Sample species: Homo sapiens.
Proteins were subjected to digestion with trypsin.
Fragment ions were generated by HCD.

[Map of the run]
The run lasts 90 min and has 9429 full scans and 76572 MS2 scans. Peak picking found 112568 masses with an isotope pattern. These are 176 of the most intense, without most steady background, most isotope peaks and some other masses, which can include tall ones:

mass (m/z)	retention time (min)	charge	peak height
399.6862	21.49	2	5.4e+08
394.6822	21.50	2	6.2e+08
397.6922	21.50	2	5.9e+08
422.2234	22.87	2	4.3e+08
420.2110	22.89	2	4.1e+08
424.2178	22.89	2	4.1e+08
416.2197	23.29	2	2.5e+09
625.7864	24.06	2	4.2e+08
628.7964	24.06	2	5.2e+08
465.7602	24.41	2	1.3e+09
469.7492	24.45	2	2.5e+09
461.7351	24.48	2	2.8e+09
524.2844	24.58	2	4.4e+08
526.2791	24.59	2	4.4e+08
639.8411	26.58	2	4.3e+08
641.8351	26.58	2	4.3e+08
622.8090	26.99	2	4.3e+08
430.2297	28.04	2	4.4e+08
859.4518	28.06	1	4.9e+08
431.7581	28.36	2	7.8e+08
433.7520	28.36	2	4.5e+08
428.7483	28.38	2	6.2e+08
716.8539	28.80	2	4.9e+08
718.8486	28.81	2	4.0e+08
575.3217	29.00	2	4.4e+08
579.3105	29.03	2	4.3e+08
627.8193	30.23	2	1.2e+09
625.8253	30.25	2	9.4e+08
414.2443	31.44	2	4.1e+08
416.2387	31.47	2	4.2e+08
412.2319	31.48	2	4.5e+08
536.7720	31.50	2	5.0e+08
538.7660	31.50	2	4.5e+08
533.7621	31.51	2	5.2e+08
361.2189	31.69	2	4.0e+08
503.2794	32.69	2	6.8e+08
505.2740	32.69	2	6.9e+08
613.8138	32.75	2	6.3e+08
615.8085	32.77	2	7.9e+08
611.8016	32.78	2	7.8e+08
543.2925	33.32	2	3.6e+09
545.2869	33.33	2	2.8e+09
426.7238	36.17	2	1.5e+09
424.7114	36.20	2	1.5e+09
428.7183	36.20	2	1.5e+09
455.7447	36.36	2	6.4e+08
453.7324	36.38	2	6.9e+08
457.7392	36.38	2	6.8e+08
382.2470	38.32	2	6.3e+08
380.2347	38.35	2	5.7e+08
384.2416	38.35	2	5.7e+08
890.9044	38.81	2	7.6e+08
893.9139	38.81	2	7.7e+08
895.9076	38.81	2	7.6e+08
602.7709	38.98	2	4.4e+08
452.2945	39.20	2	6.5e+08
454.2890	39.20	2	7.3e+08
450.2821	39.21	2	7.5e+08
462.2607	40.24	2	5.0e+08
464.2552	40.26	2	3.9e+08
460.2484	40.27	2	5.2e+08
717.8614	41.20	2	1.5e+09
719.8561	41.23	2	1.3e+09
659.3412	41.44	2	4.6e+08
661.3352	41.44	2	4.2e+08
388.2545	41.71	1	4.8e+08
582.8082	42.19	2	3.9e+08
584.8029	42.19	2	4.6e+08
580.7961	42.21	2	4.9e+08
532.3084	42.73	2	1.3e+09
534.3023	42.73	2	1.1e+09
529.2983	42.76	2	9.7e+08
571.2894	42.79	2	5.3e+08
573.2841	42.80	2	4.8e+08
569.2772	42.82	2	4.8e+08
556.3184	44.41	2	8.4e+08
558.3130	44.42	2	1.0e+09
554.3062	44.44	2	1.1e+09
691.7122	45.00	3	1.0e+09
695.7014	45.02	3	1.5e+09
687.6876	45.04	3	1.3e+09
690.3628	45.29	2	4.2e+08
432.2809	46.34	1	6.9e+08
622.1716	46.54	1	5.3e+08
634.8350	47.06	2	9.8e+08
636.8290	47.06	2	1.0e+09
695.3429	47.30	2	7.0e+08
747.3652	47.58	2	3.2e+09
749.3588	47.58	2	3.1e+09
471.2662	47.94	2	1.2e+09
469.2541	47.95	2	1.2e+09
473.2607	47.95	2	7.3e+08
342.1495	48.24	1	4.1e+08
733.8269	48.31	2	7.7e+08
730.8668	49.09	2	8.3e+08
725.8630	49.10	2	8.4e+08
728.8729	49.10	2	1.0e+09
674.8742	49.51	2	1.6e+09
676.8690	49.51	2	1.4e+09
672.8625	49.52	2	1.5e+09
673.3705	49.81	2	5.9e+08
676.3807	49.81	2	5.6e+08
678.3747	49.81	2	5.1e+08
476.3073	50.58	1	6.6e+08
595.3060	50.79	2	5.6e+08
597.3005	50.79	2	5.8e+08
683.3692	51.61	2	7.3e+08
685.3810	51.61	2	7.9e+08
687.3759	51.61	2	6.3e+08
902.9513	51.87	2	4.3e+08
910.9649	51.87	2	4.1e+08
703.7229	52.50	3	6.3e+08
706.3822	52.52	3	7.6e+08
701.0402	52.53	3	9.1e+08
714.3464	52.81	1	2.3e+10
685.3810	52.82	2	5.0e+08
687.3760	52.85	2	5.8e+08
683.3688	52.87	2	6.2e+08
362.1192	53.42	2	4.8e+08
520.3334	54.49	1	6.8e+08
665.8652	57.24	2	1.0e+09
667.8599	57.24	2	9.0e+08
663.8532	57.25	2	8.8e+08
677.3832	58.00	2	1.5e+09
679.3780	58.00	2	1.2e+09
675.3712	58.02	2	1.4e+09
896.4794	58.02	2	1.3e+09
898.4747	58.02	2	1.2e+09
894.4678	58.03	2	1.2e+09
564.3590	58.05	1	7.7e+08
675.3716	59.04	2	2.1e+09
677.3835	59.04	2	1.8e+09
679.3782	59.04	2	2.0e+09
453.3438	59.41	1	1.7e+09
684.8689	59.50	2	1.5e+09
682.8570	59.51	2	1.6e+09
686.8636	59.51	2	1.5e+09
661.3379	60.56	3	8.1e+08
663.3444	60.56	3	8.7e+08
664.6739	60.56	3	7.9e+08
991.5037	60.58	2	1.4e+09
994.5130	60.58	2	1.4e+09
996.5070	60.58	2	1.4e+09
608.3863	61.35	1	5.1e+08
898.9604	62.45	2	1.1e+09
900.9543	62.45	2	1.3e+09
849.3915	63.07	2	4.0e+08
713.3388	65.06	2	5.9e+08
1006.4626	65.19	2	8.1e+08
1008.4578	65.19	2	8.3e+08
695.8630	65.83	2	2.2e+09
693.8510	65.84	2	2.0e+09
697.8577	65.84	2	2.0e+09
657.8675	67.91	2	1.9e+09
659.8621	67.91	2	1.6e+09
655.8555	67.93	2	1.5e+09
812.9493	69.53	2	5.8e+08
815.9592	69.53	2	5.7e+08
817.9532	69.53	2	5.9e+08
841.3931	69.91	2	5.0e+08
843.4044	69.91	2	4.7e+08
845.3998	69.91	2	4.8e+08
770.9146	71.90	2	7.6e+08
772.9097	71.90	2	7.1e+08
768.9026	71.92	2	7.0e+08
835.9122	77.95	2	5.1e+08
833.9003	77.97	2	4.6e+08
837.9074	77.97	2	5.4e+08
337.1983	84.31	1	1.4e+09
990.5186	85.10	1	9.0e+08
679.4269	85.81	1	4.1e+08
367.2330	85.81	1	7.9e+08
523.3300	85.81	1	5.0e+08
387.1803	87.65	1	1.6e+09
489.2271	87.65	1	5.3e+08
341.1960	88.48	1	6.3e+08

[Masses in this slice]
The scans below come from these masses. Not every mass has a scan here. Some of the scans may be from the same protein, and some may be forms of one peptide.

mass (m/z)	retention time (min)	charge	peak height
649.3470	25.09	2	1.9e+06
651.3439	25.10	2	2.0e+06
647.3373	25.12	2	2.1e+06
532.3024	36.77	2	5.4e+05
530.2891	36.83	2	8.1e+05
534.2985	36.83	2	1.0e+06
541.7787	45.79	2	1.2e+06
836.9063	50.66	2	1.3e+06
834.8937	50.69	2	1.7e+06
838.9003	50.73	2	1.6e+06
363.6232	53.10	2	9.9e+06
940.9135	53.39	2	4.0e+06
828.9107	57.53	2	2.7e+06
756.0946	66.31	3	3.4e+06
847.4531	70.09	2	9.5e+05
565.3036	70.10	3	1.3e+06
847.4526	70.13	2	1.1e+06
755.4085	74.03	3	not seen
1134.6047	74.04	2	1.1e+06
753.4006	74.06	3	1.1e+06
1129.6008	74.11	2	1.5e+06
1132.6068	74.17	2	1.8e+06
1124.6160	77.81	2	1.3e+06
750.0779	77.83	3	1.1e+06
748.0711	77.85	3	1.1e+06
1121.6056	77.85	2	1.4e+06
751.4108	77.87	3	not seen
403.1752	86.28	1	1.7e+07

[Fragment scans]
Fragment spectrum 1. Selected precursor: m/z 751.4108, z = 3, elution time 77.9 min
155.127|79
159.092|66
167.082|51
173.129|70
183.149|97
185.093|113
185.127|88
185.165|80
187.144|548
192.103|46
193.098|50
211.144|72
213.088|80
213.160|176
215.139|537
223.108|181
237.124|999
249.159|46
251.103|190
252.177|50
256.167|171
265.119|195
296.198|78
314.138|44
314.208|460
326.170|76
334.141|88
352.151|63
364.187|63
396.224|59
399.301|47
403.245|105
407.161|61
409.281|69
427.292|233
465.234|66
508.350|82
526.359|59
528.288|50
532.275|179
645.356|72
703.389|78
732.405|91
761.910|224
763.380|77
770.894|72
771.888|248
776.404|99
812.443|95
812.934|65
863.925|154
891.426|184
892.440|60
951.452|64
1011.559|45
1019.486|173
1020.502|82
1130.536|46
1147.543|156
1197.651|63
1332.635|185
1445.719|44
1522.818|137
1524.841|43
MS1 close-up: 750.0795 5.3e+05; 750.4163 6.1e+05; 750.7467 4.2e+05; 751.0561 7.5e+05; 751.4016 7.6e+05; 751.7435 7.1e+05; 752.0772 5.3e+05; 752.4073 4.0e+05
Top candidate: TIVLVPSPLGQQQDMIFEAR(+10)
Conf.: high
From: Sperm-associated antigen 5 (SPAG5, Q96R06)
Peak identities: {"a2": 187.144, "b2": 215.139, "b3": 314.208, "y13 2+": 771.888, "b4": 427.292, "y11": 1332.635, "y7": 891.426, "y4": 532.275, "int. IV": 213.160, "y8": 1019.486, "y2": 256.167, "y9": 1147.543, "y15 2+": 863.925, "int. PS": 185.093, "y6": 776.404, "int. PL-CO": 183.149, "y1": 185.127, "b5-H2O": 508.350, "int. IV-CO": 185.165, "b3-H2O": 296.198, "y13-NH3 2+": 763.380, "y5": 645.356, "int. PL": 211.144, "b4-H2O": 409.281, "b5": 526.359, "int. PLGQ": 396.224, "int. PS-H2O": 167.082, "y12": 1445.719}

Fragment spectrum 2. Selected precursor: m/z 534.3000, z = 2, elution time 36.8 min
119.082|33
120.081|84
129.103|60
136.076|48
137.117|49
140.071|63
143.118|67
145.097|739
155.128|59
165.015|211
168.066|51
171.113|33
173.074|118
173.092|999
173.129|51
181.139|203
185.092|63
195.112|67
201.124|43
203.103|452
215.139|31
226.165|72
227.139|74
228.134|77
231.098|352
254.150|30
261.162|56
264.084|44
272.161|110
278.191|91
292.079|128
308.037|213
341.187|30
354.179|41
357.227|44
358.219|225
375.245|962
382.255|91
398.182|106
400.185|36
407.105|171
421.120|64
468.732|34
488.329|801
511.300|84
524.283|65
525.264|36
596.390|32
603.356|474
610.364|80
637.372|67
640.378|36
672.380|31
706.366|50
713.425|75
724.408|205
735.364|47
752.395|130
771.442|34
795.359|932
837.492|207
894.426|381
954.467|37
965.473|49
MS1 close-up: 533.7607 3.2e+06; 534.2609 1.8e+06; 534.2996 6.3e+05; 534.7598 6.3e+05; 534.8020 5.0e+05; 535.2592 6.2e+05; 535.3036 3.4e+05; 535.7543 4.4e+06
Top candidate: TEINVEGVAK(+8)
Conf.: high
From: Cordon-bleu protein-like 1 (COBLL1, Q53SF7)
Peak identities: {"a2": 203.103, "b2": 231.098, "y8": 837.492, "y7": 724.408, "y4": 382.255, "y5": 511.300, "y6": 610.364, "y2": 226.165, "y1": 155.128, "y1-H2O": 137.117}

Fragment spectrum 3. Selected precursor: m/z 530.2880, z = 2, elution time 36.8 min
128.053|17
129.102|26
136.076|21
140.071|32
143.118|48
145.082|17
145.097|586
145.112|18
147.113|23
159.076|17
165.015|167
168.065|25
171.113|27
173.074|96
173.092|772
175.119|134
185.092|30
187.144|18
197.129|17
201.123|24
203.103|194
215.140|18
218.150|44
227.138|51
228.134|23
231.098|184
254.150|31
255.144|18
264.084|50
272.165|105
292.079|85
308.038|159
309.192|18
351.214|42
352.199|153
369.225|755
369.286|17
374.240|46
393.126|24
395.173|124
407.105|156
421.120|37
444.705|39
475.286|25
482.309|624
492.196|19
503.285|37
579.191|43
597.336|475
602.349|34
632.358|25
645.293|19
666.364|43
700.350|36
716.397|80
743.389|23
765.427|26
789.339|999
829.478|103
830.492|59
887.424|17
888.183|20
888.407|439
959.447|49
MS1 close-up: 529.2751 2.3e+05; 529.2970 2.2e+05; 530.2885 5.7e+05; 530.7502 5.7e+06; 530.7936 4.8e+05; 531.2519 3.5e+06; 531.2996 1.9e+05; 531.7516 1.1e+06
Compared with scan 2, this peptide measures about 8.02 Da lighter. The peaks in common include that scan's b2. Shifted by that mass: scan 2's y4 to 374.240, y5 to 503.285, y6 to 602.349, y7 to 716.397, y8 to 829.478.
Top candidate: TEINVEGVAK
Conf.: high
From: Cordon-bleu protein-like 1 (COBLL1, Q53SF7)
Peak identities: {"a2": 203.103, "b2": 231.098, "y8": 829.478, "y7": 716.397, "y4": 374.240, "y2": 218.150, "y5": 503.285, "y6": 602.349, "y1-H2O": 129.102, "y2-NH3": 201.123, "y1": 147.113}

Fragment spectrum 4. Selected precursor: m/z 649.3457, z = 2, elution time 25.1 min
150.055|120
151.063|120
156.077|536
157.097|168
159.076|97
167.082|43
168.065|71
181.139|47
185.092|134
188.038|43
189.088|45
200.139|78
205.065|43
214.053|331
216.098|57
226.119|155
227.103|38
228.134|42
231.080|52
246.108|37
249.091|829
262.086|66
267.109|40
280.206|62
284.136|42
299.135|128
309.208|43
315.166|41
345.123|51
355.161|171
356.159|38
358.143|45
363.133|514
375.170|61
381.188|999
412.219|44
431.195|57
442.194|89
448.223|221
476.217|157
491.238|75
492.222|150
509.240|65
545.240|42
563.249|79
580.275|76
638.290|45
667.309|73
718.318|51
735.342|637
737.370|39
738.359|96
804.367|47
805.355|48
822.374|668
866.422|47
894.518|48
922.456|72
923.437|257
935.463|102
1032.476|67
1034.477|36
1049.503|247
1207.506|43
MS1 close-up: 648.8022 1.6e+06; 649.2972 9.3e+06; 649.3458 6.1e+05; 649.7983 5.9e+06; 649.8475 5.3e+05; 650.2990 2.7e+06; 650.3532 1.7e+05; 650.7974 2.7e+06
Top candidate: not identified

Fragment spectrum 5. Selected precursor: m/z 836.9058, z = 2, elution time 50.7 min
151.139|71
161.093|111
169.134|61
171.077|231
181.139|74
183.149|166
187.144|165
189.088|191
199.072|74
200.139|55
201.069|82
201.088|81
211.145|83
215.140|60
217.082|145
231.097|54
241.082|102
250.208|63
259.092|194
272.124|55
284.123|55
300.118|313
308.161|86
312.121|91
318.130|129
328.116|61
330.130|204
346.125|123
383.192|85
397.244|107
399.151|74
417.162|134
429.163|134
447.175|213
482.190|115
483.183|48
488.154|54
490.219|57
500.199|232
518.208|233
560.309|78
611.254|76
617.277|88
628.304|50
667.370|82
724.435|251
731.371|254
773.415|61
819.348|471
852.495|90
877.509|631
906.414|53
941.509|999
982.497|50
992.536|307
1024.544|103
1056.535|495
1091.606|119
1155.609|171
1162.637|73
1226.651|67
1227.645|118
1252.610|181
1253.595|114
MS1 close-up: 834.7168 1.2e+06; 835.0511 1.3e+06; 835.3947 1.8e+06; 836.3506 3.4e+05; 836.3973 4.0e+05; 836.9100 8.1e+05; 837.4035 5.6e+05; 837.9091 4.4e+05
Top candidate: TSEEAVDPLGNYM(ox)VK(+4)
Conf.: very high
From: Sperm-associated antigen 5 (SPAG5, Q96R06)
Peak identities: {"y8": 941.509, "y8-CH4SO": 877.509, "y9": 1056.535, "b3-H2O": 300.118, "y9-CH4SO": 992.536, "y6": 731.371, "b5": 518.208, "b5-H2O": 500.199, "b2-H2O": 171.077, "b4": 447.175, "int. EEA": 330.130, "int. EE": 259.092, "b2": 189.088, "y10": 1155.609, "int. PL-CO": 183.149, "int. SE": 217.082, "b4-H2O": 429.163, "int. SEEA": 417.162, "b3": 318.130, "int. SEE": 346.125, "y10-CH4SO": 1091.606, "a2": 161.093, "y3": 397.244, "int. EE-H2O": 241.082, "int. EEA-H2O": 312.121, "b6": 617.277, "int. AVDP": 383.192, "int. PL": 211.145, "y6-CH4SO": 667.370, "int. EA": 201.088, "y4": 560.309, "int. SE-H2O": 199.072, "y1": 151.139, "y11": 1226.651, "y2": 250.208, "int. SEE-H2O": 328.116, "a5": 490.219, "int. EE-CO": 231.097}

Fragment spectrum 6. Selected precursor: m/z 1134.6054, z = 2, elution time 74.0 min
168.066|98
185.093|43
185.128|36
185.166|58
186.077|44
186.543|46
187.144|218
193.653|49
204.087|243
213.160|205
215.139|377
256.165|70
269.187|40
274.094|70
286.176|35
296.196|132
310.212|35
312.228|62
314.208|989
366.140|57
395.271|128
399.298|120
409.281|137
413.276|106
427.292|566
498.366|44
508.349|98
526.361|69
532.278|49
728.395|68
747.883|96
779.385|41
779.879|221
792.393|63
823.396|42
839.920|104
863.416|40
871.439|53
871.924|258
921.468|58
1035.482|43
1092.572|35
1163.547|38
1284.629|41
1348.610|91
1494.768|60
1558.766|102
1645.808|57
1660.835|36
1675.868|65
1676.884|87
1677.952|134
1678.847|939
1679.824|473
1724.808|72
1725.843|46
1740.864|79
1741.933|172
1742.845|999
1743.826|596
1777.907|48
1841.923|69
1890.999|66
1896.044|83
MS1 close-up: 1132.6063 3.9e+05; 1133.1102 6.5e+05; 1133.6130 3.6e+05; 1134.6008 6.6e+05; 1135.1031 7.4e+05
Compared with scan 1, the neutral mass is about 15.99 Da heavier. Shared peaks include that scan's b2, b3, b4, b5, y1, y2 and y4. Moved by the same mass, divided by the ion's charge: that scan's y6 to 792.393, y8 to 1035.482, y9 to 1163.547, y11 to 1348.610, y13 2+ to 779.879.
Top candidate: TIVLVPSPLGQQQDM(ox)IFEAR(+10)
Conf.: very high
From: Sperm-associated antigen 5 (SPAG5, Q96R06)
Peak identities: {"y15": 1742.845, "b3": 314.208, "y15-CH4SO": 1678.847, "b4": 427.292, "b2": 215.139, "y15 2+": 871.924, "y13 2+": 779.879, "a2": 187.144, "int. IV": 213.160, "b4-H2O": 409.281, "b3-H2O": 296.196, "a4": 399.298, "y13": 1558.766, "b5-H2O": 508.349, "y13-CH4SO 2+": 747.883, "y11": 1348.610, "y15-H2O": 1724.808, "y2": 256.165, "y16": 1841.923, "b5": 526.361, "y6-CH4SO": 728.395, "y17-CH4SO": 1890.999, "y6": 792.393, "int. VLV": 312.228, "y13-CH4SO": 1494.768, "y16 2+": 921.468, "int. IV-CO": 185.166, "y14": 1645.808, "y4": 532.278, "y16-CH4SO": 1777.907, "y15-NH3": 1725.843, "a5": 498.366, "y8": 1035.482, "int. PS": 185.093, "y14 2+": 823.396, "y11-CH4SO": 1284.629, "y15-NH3 2+": 863.416, "y9": 1163.547, "y1": 185.128, "int. LVP": 310.212}

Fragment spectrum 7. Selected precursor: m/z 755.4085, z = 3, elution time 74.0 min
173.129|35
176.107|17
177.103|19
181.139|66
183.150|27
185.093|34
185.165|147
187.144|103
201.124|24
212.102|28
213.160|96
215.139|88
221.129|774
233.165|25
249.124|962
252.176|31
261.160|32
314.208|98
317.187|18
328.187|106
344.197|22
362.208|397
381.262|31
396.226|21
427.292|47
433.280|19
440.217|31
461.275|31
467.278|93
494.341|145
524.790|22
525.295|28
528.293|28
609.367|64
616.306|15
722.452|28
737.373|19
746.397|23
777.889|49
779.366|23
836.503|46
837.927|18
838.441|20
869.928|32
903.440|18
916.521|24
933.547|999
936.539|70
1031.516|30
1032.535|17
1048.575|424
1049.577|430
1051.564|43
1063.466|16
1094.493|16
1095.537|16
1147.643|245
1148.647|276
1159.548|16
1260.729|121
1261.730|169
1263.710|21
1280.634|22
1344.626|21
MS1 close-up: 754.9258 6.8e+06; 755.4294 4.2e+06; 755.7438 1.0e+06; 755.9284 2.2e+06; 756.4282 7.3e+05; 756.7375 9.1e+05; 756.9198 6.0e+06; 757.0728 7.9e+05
Against scan 6, the neutral mass is about 3.99 Da lighter. Recurring here: that scan's b2, b3 and b4. Shifted by that mass: that scan's y1 to 181.139, y2 to 252.176, y4 to 528.293, y9 to 1159.548, y11 to 1344.626.
Top candidate: TIVLVPSPLGQQQDM(ox)IFEAR(+6)
Conf.: high
From: Sperm-associated antigen 5 (SPAG5, Q96R06)
Peak identities: {"a2": 187.144, "b3": 314.208, "b2": 215.139, "y1": 181.139, "y13 2+": 777.889, "b4": 427.292, "y15 2+": 869.928, "y2": 252.176, "y4": 528.293, "y11-CH4SO": 1280.634, "y11": 1344.626, "y15-CH4SO 2+": 837.927, "y7": 903.440, "y9": 1159.548}

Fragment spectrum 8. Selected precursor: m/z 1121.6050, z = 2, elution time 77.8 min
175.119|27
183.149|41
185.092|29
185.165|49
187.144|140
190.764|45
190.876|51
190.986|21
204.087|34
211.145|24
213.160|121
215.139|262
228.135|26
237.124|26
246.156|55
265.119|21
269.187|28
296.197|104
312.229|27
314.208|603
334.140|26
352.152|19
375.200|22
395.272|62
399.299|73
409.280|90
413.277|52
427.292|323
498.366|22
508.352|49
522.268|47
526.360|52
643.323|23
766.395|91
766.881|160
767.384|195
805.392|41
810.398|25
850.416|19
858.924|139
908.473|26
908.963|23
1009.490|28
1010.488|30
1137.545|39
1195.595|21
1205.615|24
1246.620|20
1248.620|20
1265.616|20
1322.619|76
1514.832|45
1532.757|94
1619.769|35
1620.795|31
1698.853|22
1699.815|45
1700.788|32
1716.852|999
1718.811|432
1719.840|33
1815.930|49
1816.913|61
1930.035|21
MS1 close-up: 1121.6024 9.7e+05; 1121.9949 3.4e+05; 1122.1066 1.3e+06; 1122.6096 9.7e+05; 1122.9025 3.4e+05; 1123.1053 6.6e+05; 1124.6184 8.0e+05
Compared with scan 1, this peptide measures about 10.02 Da lighter. Shared peaks include that scan's b2, b3, b4 and b5. Moved by the same mass: scan 1's y2 to 246.156, y4 to 522.268, y6 to 766.395, y9 to 1137.545, y11 to 1322.619.
Top candidate: TIVLVPSPLGQQQDMIFEAR
Conf.: very high
From: Sperm-associated antigen 5 (SPAG5, Q96R06)
Peak identities: {"y15": 1716.852, "b3": 314.208, "b4": 427.292, "b2": 215.139, "y13 2+ iso1": 767.384, "y13 2+": 766.881, "a2": 187.144, "y15 2+": 858.924, "int. IV": 213.160, "b3-H2O": 296.197, "y13": 1532.757, "y6": 766.395, "b4-H2O": 409.280, "y11": 1322.619, "a4": 399.299, "y2": 246.156, "b5": 526.360, "b5-H2O": 508.352, "int. IV-CO": 185.165, "y4": 522.268, "y15-NH3": 1699.815, "int. PL-CO": 183.149, "y9": 1137.545, "int. PS": 185.092, "int. VLV": 312.229, "y1": 175.119, "y14 2+": 810.398, "int. PL": 211.145, "y3": 375.200, "a5": 498.366, "y15-NH3 2+": 850.416}

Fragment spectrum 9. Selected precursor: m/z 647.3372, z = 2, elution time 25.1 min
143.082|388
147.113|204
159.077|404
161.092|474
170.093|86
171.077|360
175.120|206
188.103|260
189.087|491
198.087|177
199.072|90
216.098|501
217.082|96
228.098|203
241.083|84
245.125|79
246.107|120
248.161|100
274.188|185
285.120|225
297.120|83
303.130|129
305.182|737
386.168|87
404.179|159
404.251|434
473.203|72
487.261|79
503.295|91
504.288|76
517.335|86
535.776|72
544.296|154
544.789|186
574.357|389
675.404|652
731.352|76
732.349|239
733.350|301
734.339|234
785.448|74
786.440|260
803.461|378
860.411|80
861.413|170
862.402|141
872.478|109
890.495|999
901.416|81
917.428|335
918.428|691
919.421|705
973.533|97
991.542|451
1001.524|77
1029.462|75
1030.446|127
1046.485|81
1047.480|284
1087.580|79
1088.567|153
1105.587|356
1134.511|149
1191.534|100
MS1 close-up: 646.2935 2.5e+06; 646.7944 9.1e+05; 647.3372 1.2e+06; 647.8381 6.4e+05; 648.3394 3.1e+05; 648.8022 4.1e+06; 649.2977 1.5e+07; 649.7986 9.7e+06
Top candidate: STNTSQTGLVGTK
Conf.: very high
From: Sperm-associated antigen 5 (SPAG5, Q96R06)
Peak identities: {"y9": 890.495, "y3": 305.182, "y7": 675.404, "int. TN": 216.098, "b2": 189.087, "a2": 161.092, "y10": 991.542, "y4": 404.251, "int. TG": 159.077, "y6": 574.357, "y8": 803.461, "b2-H2O": 171.077, "y11": 1105.587, "int. TN-CO": 188.103, "y8-NH3": 786.440, "b3-H2O": 285.120, "y1": 147.113, "y11-NH3 2+": 544.789, "int. TN-H2O": 198.087, "b4": 404.179, "y11-H2O 2+": 544.296, "y11-NH3": 1088.567, "b3": 303.130, "y9-H2O": 872.478, "y2": 248.161, "y10-H2O": 973.533, "b4-H2O": 386.168, "y5": 517.335, "y11-H2O": 1087.580, "y8-H2O": 785.448, "b5-H2O": 473.203}

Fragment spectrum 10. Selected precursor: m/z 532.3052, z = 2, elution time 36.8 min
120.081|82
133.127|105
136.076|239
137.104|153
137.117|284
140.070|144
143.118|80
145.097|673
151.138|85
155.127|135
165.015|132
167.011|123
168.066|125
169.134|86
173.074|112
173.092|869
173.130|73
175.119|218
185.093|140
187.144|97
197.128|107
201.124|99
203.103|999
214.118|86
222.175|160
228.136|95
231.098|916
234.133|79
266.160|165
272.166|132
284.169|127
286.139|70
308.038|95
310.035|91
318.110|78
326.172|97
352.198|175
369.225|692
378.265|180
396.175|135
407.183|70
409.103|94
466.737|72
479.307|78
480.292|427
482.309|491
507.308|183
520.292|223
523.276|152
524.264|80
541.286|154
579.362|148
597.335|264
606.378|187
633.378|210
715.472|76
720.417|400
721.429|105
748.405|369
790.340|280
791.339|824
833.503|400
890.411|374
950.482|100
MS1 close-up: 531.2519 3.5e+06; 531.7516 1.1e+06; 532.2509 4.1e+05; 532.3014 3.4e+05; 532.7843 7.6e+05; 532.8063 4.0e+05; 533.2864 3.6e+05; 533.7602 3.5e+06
Relative to scan 3, this peptide measures about 4.03 Da heavier. The peaks in common include that scan's b2. Moved by the same mass: scan 3's y4 to 378.265, y5 to 507.308, y6 to 606.378, y7 to 720.417, y8 to 833.503.
Top candidate: TEINVEGVAK(+4)
Conf.: high
From: Cordon-bleu protein-like 1 (COBLL1, Q53SF7)
Peak identities: {"a2": 203.103, "b2": 231.098, "y7": 720.417, "y8": 833.503, "y6": 606.378, "y5": 507.308, "y4": 378.265, "y7-NH3 2+": 352.198, "y2": 222.175, "y1-H2O": 133.127, "b3-H2O": 326.172, "int. GVA": 228.136, "y1": 151.138, "int. VEG": 286.139}

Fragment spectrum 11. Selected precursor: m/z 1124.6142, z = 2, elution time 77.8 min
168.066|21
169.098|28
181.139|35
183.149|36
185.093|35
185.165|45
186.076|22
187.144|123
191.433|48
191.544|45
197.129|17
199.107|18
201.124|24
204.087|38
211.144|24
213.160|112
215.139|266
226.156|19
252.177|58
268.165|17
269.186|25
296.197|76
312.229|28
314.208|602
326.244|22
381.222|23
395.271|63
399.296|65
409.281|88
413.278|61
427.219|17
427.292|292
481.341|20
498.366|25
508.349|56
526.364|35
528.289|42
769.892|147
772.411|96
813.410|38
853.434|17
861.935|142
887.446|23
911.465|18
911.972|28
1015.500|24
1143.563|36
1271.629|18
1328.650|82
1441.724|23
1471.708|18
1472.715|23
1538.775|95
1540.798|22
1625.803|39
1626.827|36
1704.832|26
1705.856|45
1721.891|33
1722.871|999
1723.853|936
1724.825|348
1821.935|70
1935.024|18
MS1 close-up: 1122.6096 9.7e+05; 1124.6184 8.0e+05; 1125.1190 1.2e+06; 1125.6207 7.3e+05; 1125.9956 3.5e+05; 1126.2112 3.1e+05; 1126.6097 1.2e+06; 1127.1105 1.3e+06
Relative to scan 8, the neutral mass is about 6.02 Da heavier. Recurring here: scan 8's b2, b3, b4 and b5. Shifted by that mass: that scan's y1 to 181.139, y2 to 252.177, y3 to 381.222, y4 to 528.289, y6 to 772.411.
Top candidate: TIVLVPSPLGQQQDMIFEAR(+6)
Conf.: very high
From: Sperm-associated antigen 5 (SPAG5, Q96R06)
Peak identities: {"y15": 1722.871, "b3": 314.208, "b4": 427.292, "b2": 215.139, "y13 2+": 769.892, "y15 2+": 861.935, "a2": 187.144, "int. IV": 213.160, "y6": 772.411, "y13": 1538.775, "b4-H2O": 409.281, "y11": 1328.650, "b3-H2O": 296.197, "y16": 1821.935, "a4": 399.296, "y2": 252.177, "b5-H2O": 508.349, "y15-NH3": 1705.856, "int. IV-CO": 185.165, "y4": 528.289, "y14": 1625.803, "y14 2+": 813.410, "y9": 1143.563, "int. PL-CO": 183.149, "int. PS": 185.093, "y1": 181.139, "b5": 526.364, "int. VLV": 312.229, "y16 2+ iso1": 911.972, "y15-H2O": 1704.832, "a5": 498.366, "int. PL": 211.144, "y8": 1015.500, "y7": 887.446, "y3": 381.222, "y12": 1441.724, "int. IVL": 326.244, "y17": 1935.024, "y10": 1271.629, "y16 2+": 911.465, "y15-NH3 2+": 853.434, "b2-H2O": 197.129, "int. PLG": 268.165}

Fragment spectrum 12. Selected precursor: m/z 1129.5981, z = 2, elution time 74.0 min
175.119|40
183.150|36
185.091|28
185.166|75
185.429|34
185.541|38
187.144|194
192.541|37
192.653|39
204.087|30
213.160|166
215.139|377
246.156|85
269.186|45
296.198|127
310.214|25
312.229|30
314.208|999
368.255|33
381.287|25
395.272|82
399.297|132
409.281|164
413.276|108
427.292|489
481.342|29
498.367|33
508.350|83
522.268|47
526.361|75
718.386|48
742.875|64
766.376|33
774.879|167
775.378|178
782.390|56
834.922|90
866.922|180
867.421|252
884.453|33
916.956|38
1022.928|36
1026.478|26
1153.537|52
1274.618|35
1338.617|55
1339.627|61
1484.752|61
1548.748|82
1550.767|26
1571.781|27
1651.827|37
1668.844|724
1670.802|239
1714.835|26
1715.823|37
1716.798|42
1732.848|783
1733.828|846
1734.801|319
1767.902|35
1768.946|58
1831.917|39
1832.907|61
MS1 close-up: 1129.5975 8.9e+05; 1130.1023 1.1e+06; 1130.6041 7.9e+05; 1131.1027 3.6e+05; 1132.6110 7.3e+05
Relative to scan 7, the neutral mass is about 6.02 Da lighter. The peaks in common include that scan's b2, b3 and b4. Moved by the same mass: that scan's y1 to 175.119, y2 to 246.156, y4 to 522.268, y9 to 1153.537, y11 to 1338.617.
Top candidate: TIVLVPSPLGQQQDM(ox)IFEAR
Conf.: very high
From: Sperm-associated antigen 5 (SPAG5, Q96R06)
Peak identities: {"b3": 314.208, "y15": 1732.848, "y15-CH4SO": 1668.844, "b4": 427.292, "b2": 215.139, "y15 2+ iso1": 867.421, "a2": 187.144, "y15 2+": 866.922, "y13 2+ iso1": 775.378, "y13 2+": 774.879, "int. IV": 213.160, "b4-H2O": 409.281, "a4": 399.297, "b3-H2O": 296.198, "y15-CH4SO 2+": 834.922, "y2": 246.156, "b5-H2O": 508.350, "y13": 1548.748, "int. IV-CO": 185.166, "b5": 526.361, "y13-CH4SO 2+": 742.875, "y13-CH4SO": 1484.752, "y11 iso1": 1339.627, "y16 iso1": 1832.907, "y6": 782.390, "y11": 1338.617, "y9": 1153.537, "y6-CH4SO": 718.386, "y4": 522.268, "y1": 175.119, "y16": 1831.917, "y15-NH3": 1715.823, "y11-CH4SO": 1274.618, "y16-CH4SO": 1767.902, "a5": 498.367, "int. VLV": 312.229, "int. PS": 185.091, "y14-CH4SO": 1571.781, "y15-H2O": 1714.835, "int. LVP": 310.214}

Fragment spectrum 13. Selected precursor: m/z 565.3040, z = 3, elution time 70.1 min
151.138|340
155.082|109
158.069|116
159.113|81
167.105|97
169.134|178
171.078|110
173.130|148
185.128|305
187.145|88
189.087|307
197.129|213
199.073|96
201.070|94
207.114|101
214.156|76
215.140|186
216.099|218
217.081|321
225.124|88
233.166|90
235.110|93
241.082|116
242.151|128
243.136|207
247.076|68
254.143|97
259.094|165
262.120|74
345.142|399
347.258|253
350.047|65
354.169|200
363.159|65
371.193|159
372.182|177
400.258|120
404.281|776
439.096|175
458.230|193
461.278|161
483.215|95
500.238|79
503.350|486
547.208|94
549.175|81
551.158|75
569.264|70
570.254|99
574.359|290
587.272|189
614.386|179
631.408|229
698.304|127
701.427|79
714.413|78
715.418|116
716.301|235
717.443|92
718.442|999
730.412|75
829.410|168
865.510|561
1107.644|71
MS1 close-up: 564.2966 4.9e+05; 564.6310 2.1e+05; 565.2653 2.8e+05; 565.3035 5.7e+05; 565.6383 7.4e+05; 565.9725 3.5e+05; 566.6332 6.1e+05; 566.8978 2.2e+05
Top candidate: SEQLEELFSQVGPVK(+4)
Conf.: very high
From: RNA-binding protein 28 (RBM28, Q9NW13)
Peak identities: {"y7": 718.442, "y4": 404.281, "y8": 865.510, "y5": 503.350, "b3": 345.142, "y1": 151.138, "b2": 217.081, "a2": 189.087, "y3": 347.258, "b6": 716.301, "y6": 631.408, "int. SQ": 216.099, "int. PV": 197.129, "int. LE": 243.136, "b4": 458.230, "b5": 587.272, "int. LE-CO": 215.140, "y6-NH3": 614.386, "int. PV-CO": 169.134, "b7": 829.410, "int. EE": 259.094, "int. EQL": 371.193, "int. QL": 242.151, "b6-H2O": 698.304, "int. EE-H2O": 241.082, "int. GP": 155.082, "int. FS-CO": 207.114, "b2-H2O": 199.073, "int. FS": 235.110, "int. LE-H2O": 225.124, "int. EQLE": 500.238, "int. QL-CO": 214.156, "y13-H2O 2+": 730.412, "y10": 1107.644, "b5-H2O": 569.264}

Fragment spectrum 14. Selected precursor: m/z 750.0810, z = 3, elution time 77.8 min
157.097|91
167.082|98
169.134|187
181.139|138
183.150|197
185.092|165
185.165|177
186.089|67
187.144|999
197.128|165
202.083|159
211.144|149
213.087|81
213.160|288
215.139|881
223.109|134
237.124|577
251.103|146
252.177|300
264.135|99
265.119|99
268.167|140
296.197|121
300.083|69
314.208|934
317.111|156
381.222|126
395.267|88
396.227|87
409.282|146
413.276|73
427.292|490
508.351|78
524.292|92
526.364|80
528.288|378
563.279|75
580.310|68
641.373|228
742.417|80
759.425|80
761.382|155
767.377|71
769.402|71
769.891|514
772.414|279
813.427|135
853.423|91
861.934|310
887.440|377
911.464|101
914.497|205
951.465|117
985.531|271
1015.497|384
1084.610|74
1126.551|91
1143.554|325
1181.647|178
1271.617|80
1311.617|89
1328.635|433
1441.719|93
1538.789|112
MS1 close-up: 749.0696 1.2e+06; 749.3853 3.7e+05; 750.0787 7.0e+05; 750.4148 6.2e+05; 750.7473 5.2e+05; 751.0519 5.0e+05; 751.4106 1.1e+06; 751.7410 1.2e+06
Same neutral mass as scan 11, at another charge and at about the same time. Shared peaks include that scan's y8, y9, y10, y11, y12, y13 2+, y15 2+ and y16 2+.
Top candidate: TIVLVPSPLGQQQDMIFEAR(+6)
Conf.: very high
From: Sperm-associated antigen 5 (SPAG5, Q96R06)
Peak identities: {"a2": 187.144, "b3": 314.208, "b2": 215.139, "y13 2+": 769.891, "b4": 427.292, "y11": 1328.635, "y8": 1015.497, "y4": 528.288, "y7": 887.440, "y9": 1143.554, "y15 2+": 861.934, "y2": 252.177, "int. IV": 213.160, "y6": 772.414, "y5": 641.373, "int. PL-CO": 183.150, "int. IV-CO": 185.165, "int. PS": 185.092, "b2-H2O": 197.128, "y13-NH3 2+": 761.382, "int. PL": 211.144, "b4-H2O": 409.282, "int. PLG": 268.167, "y1": 181.139, "y3": 381.222, "b3-H2O": 296.197, "y16 2+": 911.464, "int. PS-H2O": 167.082, "y12": 1441.719, "y15-NH3 2+": 853.423, "int. PS-CO": 157.097, "y11-NH3": 1311.617, "int. PLGQ": 396.227, "y10": 1271.617, "b5": 526.364, "b5-H2O": 508.351, "y9-H2O 2+": 563.279, "int. PSPLGQ": 580.310, "int. GQ": 186.089}

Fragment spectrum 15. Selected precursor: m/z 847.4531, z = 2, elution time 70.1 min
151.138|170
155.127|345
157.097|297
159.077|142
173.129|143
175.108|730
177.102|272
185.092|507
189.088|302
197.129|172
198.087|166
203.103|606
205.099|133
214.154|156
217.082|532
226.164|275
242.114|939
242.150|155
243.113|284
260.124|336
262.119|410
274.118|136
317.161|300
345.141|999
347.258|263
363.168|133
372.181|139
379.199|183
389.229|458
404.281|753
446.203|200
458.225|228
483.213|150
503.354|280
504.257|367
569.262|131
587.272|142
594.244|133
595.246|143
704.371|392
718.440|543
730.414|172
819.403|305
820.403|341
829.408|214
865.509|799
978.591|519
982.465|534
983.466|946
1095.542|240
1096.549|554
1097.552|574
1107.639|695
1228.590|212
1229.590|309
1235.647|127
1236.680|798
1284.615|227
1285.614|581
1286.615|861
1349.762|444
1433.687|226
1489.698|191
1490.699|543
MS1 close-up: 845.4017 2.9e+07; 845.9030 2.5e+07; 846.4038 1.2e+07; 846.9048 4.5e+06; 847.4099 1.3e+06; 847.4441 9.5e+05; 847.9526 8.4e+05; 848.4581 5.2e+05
Same neutral mass as scan 13, in a different charge state and at about the same time. Recurring here: that scan's b5, y1, y3, y4, y5, y7, y8 and y10.
Top candidate: SEQLEELFSQVGPVK(+4)
Conf.: very high
From: RNA-binding protein 28 (RBM28, Q9NW13)
Peak identities: {"b3": 345.141, "y8": 865.509, "y11": 1236.680, "y4": 404.281, "y10": 1107.639, "y7": 718.440, "b2": 217.082, "y9": 978.591, "y12": 1349.762, "a2": 189.088, "y5": 503.354, "y3": 347.258, "b4": 458.225, "y13-H2O 2+": 730.414, "y1": 151.138, "b5": 587.272, "int. FSQ": 363.168, "b5-H2O": 569.262}

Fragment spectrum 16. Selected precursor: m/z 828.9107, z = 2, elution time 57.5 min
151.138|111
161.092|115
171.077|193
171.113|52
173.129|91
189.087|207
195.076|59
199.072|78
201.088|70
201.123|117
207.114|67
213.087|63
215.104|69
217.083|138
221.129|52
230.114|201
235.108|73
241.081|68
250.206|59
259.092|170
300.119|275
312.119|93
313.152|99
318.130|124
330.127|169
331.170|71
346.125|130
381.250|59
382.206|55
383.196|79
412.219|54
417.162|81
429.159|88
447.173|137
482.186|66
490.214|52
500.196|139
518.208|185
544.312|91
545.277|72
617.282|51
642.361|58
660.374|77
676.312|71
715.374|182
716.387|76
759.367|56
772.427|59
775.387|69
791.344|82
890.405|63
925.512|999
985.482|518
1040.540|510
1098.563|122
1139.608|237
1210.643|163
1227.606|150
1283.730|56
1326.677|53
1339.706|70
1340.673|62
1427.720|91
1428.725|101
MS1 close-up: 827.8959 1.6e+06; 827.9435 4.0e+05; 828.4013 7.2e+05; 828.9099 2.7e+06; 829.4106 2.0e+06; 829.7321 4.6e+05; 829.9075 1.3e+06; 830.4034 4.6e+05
Against scan 5, the neutral mass is about 15.99 Da lighter. The peaks in common include scan 5's b2, b3, b4, b5, b6, y1 and y2. Shifted by that mass: that scan's y3 to 381.250, y4 to 544.312, y6 to 715.374, y8 to 925.512, y9 to 1040.540.
Top candidate: TSEEAVDPLGNYMVK(+4)
Conf.: very high
From: Sperm-associated antigen 5 (SPAG5, Q96R06)
Peak identities: {"y8": 925.512, "y9": 1040.540, "b3-H2O": 300.119, "y10": 1139.608, "b2": 189.087, "b2-H2O": 171.077, "b5": 518.208, "y6": 715.374, "int. EE": 259.092, "y11": 1210.643, "b5-H2O": 500.196, "int. SE": 217.083, "b4": 447.173, "int. SEE": 346.125, "b3": 318.130, "a2": 161.092, "y1": 151.138, "y4": 544.312, "b4-H2O": 429.159, "int. SEEA": 417.162, "int. AVDP": 383.196, "int. SE-H2O": 199.072, "int. PLGNY": 545.277, "int. PLGNYM": 676.312, "int. EA": 201.088, "int. VD": 215.104, "int. EE-H2O": 241.081, "int. DP": 213.087, "y3": 381.250, "y2": 250.206, "int. PLGN": 382.206, "a5": 490.214, "int. AV": 171.113, "b6": 617.282}

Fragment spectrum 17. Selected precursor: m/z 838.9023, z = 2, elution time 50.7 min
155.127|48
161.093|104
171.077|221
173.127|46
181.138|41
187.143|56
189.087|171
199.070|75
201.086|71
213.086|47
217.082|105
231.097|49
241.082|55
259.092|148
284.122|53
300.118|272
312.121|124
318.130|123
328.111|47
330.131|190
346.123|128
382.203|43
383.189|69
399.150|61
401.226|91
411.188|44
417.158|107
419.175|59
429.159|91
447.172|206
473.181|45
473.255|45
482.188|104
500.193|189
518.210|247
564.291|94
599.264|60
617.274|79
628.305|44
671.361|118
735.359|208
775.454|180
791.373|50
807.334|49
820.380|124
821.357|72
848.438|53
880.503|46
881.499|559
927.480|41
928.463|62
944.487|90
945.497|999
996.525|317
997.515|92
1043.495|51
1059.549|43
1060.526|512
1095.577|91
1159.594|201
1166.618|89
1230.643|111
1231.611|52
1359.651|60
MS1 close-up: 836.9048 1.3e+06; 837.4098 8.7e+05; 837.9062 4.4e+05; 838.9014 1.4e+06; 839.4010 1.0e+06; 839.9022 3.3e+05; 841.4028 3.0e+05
Against scan 5, this peptide measures about 3.99 Da heavier. The peaks in common include that scan's b2, b3, b4, b5 and b6. Shifted by that mass: scan 5's y1 to 155.127, y4 to 564.291, y6 to 735.359, y8 to 945.497, y9 to 1060.526.
Top candidate: TSEEAVDPLGNYM(ox)VK(+8)
Conf.: very high
From: Sperm-associated antigen 5 (SPAG5, Q96R06)
Peak identities: {"y8": 945.497, "y8-CH4SO": 881.499, "y9": 1060.526, "y9-CH4SO": 996.525, "b3-H2O": 300.118, "b5": 518.210, "b2-H2O": 171.077, "y6": 735.359, "b4": 447.172, "y10": 1159.594, "int. EEA": 330.131, "b5-H2O": 500.193, "b2": 189.087, "int. EE": 259.092, "int. SEE": 346.123, "int. EEA-H2O": 312.121, "b3": 318.130, "y6-CH4SO": 671.361, "y11": 1230.643, "int. SE": 217.082, "a2": 161.093, "y4": 564.291, "b4-H2O": 429.159, "y3": 401.226, "b6": 617.274, "int. SE-H2O": 199.070, "int. EA": 201.086, "y8-NH3": 928.463, "b6-H2O": 599.264, "y12": 1359.651, "a4": 419.175, "int. EE-H2O": 241.082, "y7": 848.438, "y9-NH3": 1043.495, "int. EE-CO": 231.097, "y1": 155.127, "int. DP": 213.086, "y8 2+": 473.255}

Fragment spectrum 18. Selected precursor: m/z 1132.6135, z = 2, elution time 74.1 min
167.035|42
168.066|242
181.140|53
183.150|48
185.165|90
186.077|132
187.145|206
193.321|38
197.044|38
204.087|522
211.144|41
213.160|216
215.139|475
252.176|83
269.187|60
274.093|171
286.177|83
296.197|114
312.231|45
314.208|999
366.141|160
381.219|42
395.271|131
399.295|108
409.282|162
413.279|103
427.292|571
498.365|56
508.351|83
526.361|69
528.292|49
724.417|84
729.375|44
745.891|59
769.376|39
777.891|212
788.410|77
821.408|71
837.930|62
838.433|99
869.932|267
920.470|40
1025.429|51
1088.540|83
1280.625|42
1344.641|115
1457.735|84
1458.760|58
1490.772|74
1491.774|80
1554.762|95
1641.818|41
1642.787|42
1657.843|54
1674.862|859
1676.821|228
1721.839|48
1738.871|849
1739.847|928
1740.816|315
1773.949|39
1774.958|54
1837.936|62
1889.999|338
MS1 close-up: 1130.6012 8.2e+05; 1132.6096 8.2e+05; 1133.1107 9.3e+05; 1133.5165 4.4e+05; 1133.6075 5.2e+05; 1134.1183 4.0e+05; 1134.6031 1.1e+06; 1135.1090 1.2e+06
Same neutral mass as scan 7, in a different charge state and at about the same time. Recurring here: that scan's b3, b4, y1, y2, y4, y11, y13 2+ and y15 2+.
Top candidate: TIVLVPSPLGQQQDM(ox)IFEAR(+6)
Conf.: very high
From: Sperm-associated antigen 5 (SPAG5, Q96R06)
Peak identities: {"b3": 314.208, "y15-CH4SO": 1674.862, "y15": 1738.871, "b4": 427.292, "b2": 215.139, "y15 2+": 869.932, "int. IV": 213.160, "y13 2+": 777.891, "a2": 187.145, "b4-H2O": 409.282, "y11": 1344.641, "b3-H2O": 296.197, "y15-CH4SO 2+ iso1": 838.433, "y13": 1554.762, "int. IV-CO": 185.165, "y6-CH4SO": 724.417, "y12": 1457.735, "y2": 252.176, "b5-H2O": 508.351, "y13-CH4SO iso1": 1491.774, "y6": 788.410, "y13-CH4SO": 1490.772, "y14 2+": 821.408, "b5": 526.361, "y16": 1837.936, "y15-CH4SO 2+": 837.930, "y13-CH4SO 2+": 745.891, "a5": 498.365, "y1": 181.140, "y4": 528.292, "int. PL-CO": 183.150, "y15-NH3": 1721.839, "int. VLV": 312.231, "y12 2+": 729.375, "y3": 381.219, "int. PL": 211.144, "y14": 1641.818, "y13-NH3 2+": 769.376}

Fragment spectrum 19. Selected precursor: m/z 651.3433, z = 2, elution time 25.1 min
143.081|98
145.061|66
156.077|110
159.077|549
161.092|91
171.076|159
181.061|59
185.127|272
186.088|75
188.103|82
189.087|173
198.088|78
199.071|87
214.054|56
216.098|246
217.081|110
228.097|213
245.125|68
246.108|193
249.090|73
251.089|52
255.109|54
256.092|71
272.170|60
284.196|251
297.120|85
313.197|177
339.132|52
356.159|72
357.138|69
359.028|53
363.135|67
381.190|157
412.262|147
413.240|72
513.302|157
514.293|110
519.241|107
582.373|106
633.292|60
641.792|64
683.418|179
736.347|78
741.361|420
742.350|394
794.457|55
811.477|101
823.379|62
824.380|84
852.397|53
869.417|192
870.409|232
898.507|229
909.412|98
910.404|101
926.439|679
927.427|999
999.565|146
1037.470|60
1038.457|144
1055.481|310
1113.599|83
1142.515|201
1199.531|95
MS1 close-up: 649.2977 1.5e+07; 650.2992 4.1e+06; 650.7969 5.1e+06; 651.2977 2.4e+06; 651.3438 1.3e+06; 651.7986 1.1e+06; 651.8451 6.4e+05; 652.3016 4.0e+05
Against scan 9, this peptide measures about 8.01 Da heavier. Shared peaks include that scan's b2. Shifted by that mass: that scan's y3 to 313.197, y4 to 412.262, y6 to 582.373, y7 to 683.418, y8 to 811.477.
Top candidate: STNTSQTGLVGTK(+8)
Conf.: very high
From: Sperm-associated antigen 5 (SPAG5, Q96R06)
Peak identities: {"y9": 898.507, "y7": 683.418, "y3": 313.197, "b2": 189.087, "b2-H2O": 171.076, "y4": 412.262, "y10": 999.565, "y6": 582.373, "y8": 811.477, "a2": 161.092, "y11": 1113.599, "y8-NH3": 794.457}

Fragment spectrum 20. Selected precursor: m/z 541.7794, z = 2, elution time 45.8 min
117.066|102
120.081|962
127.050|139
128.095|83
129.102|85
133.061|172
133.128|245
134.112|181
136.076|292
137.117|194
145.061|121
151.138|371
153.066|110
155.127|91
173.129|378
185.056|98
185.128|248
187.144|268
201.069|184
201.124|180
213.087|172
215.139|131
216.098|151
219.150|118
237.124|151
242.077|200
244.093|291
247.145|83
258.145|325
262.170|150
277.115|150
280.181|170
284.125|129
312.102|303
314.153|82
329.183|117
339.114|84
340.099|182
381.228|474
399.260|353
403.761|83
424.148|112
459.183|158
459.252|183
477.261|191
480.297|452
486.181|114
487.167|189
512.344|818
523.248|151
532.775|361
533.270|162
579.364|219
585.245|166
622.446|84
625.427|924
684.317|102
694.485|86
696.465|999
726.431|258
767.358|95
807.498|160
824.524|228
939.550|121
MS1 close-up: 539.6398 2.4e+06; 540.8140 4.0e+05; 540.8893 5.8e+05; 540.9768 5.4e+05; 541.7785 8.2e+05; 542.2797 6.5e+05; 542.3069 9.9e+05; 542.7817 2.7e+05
Top candidate: QC[+125.0477]FVVTEK[+4.0251]
Conf.: high
From: RNA-binding protein 28 (RBM28, Q9NW13)
Peak identities: {"imm. F": 120.081, "y3": 381.228, "y4": 480.297, "y1": 151.138, "parent-H2O 2+": 532.775, "y6": 726.431, "y1-H2O": 133.128, "y5": 579.364, "b3-NH3": 487.167, "b2-NH3": 340.099, "y1-NH3": 134.112, "y2": 280.181, "b4-H2O": 585.245, "parent-NH3 2+": 533.270, "y2-H2O": 262.170, "b3-H2O": 486.181, "b5-H2O": 684.317, "b2-H2O": 339.114}

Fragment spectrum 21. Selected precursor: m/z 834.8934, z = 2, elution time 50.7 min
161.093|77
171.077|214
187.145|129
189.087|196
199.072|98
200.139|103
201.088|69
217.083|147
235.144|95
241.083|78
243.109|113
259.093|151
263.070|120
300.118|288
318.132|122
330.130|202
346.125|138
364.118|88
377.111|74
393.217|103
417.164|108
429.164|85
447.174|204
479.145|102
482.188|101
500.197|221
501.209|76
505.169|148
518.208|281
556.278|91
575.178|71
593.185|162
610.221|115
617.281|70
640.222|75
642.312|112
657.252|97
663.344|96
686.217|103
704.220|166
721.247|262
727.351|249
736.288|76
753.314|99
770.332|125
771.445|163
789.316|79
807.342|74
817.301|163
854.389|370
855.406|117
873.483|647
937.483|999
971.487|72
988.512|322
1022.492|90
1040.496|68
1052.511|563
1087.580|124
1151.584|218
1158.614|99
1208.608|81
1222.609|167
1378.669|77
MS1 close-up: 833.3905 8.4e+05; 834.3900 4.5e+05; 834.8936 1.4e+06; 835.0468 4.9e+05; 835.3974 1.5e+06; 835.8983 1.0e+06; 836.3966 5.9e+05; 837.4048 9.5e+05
Relative to scan 5, this peptide measures about 4.02 Da lighter. The peaks in common include scan 5's b2, b3, b4, b5 and b6. Moved by the same mass: that scan's y3 to 393.217, y4 to 556.278, y6 to 727.351, y8 to 937.483, y9 to 1052.511.
Top candidate: TSEEAVDPLGNYM(ox)VK
Conf.: very high
From: Sperm-associated antigen 5 (SPAG5, Q96R06)
Peak identities: {"y8": 937.483, "y8-CH4SO": 873.483, "y9": 1052.511, "y9-CH4SO": 988.512, "b3-H2O": 300.118, "b5": 518.208, "y6": 727.351, "b5-H2O": 500.197, "y10": 1151.584, "b2-H2O": 171.077, "b4": 447.174, "int. EEA": 330.130, "b2": 189.087, "y11": 1222.609, "int. SEE": 346.125, "y10-CH4SO": 1087.580, "b3": 318.132, "int. SEEA": 417.164, "y3": 393.217, "y11-CH4SO": 1158.614, "y6-CH4SO": 663.344, "y4": 556.278, "b4-H2O": 429.164, "a2": 161.093, "b6": 617.281}

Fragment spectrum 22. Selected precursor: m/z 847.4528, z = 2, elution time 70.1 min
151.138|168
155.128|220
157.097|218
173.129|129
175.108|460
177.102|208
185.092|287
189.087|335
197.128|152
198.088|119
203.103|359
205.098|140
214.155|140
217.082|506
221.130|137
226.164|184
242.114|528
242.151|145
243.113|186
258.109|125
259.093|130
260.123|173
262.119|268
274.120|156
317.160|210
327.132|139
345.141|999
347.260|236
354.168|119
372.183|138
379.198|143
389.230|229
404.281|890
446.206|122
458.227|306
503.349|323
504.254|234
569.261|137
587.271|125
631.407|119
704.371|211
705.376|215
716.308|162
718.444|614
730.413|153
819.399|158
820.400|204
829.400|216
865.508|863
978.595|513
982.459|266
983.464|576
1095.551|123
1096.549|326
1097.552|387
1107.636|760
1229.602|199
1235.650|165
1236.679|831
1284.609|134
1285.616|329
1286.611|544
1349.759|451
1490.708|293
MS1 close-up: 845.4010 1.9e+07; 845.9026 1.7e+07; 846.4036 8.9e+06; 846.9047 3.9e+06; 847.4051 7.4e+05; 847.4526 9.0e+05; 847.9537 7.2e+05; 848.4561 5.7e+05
Same precursor as scan 15 and at about the same time. The peaks in common include that scan's y4, y5, y7, y8, y9, y10, y11 and y12.
Top candidate: SEQLEELFSQVGPVK(+4)
Conf.: very high
From: RNA-binding protein 28 (RBM28, Q9NW13)
Peak identities: {"b3": 345.141, "y4": 404.281, "y8": 865.508, "y11": 1236.679, "y10": 1107.636, "y7": 718.444, "y9": 978.595, "b2": 217.082, "y12": 1349.759, "a2": 189.087, "y5": 503.349, "b4": 458.227, "y3": 347.260, "int. VG": 157.097, "b7": 829.400, "y1": 151.138, "b6": 716.308, "y13-H2O 2+": 730.413, "int. PV": 197.128, "int. QL": 242.151, "int. QL-CO": 214.155, "b3-H2O": 327.132, "b5-H2O": 569.261, "int. EE": 259.093, "int. EQ": 258.109, "b5": 587.271, "y6": 631.407}

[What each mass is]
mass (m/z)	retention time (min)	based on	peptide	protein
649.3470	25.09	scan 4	unknown	-
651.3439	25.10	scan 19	STNTSQTGLVGTK(+8)	SPAG5
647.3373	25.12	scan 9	STNTSQTGLVGTK	SPAG5
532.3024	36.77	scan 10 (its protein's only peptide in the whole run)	TEINVEGVAK(+4)	COBLL1 (rests on one peptide)
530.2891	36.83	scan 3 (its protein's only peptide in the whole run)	TEINVEGVAK	COBLL1 (rests on one peptide)
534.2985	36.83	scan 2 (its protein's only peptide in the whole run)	TEINVEGVAK(+8)	COBLL1 (rests on one peptide)
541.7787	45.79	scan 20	QC[+125.0477]FVVTEK[+4.0251]	RBM28
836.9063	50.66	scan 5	TSEEAVDPLGNYM(ox)VK(+4)	SPAG5
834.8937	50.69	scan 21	TSEEAVDPLGNYM(ox)VK	SPAG5
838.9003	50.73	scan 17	TSEEAVDPLGNYM(ox)VK(+8)	SPAG5
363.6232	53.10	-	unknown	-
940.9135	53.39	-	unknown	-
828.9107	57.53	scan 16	TSEEAVDPLGNYMVK(+4)	SPAG5
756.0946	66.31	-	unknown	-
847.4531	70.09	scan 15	SEQLEELFSQVGPVK(+4)	RBM28
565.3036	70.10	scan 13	SEQLEELFSQVGPVK(+4)	RBM28
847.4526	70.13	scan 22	SEQLEELFSQVGPVK(+4)	RBM28
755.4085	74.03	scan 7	TIVLVPSPLGQQQDM(ox)IFEAR(+6)	SPAG5
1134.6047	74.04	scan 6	TIVLVPSPLGQQQDM(ox)IFEAR(+10)	SPAG5
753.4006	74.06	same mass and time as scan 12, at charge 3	TIVLVPSPLGQQQDM(ox)IFEAR	SPAG5
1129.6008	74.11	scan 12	TIVLVPSPLGQQQDM(ox)IFEAR	SPAG5
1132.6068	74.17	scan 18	TIVLVPSPLGQQQDM(ox)IFEAR(+6)	SPAG5
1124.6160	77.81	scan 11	TIVLVPSPLGQQQDMIFEAR(+6)	SPAG5
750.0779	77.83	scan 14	TIVLVPSPLGQQQDMIFEAR(+6)	SPAG5
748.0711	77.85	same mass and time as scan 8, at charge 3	TIVLVPSPLGQQQDMIFEAR	SPAG5
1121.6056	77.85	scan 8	TIVLVPSPLGQQQDMIFEAR	SPAG5
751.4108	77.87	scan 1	TIVLVPSPLGQQQDMIFEAR(+10)	SPAG5
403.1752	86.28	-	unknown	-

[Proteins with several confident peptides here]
- Scans 1, 5, 6, 7, 8, 9, 11, 12, 14, 16, 17, 18, 19 and 21: 3 peptides of Sperm-associated antigen 5 (SPAG5, Q96R06). These scans cover residues 114-148 and 397-409 of its 1193 residues.
- Scans 13, 15, 20 and 22: 2 peptides of RNA-binding protein 28 (RBM28, Q9NW13). These scans cover residues 17-39 of its 759 residues.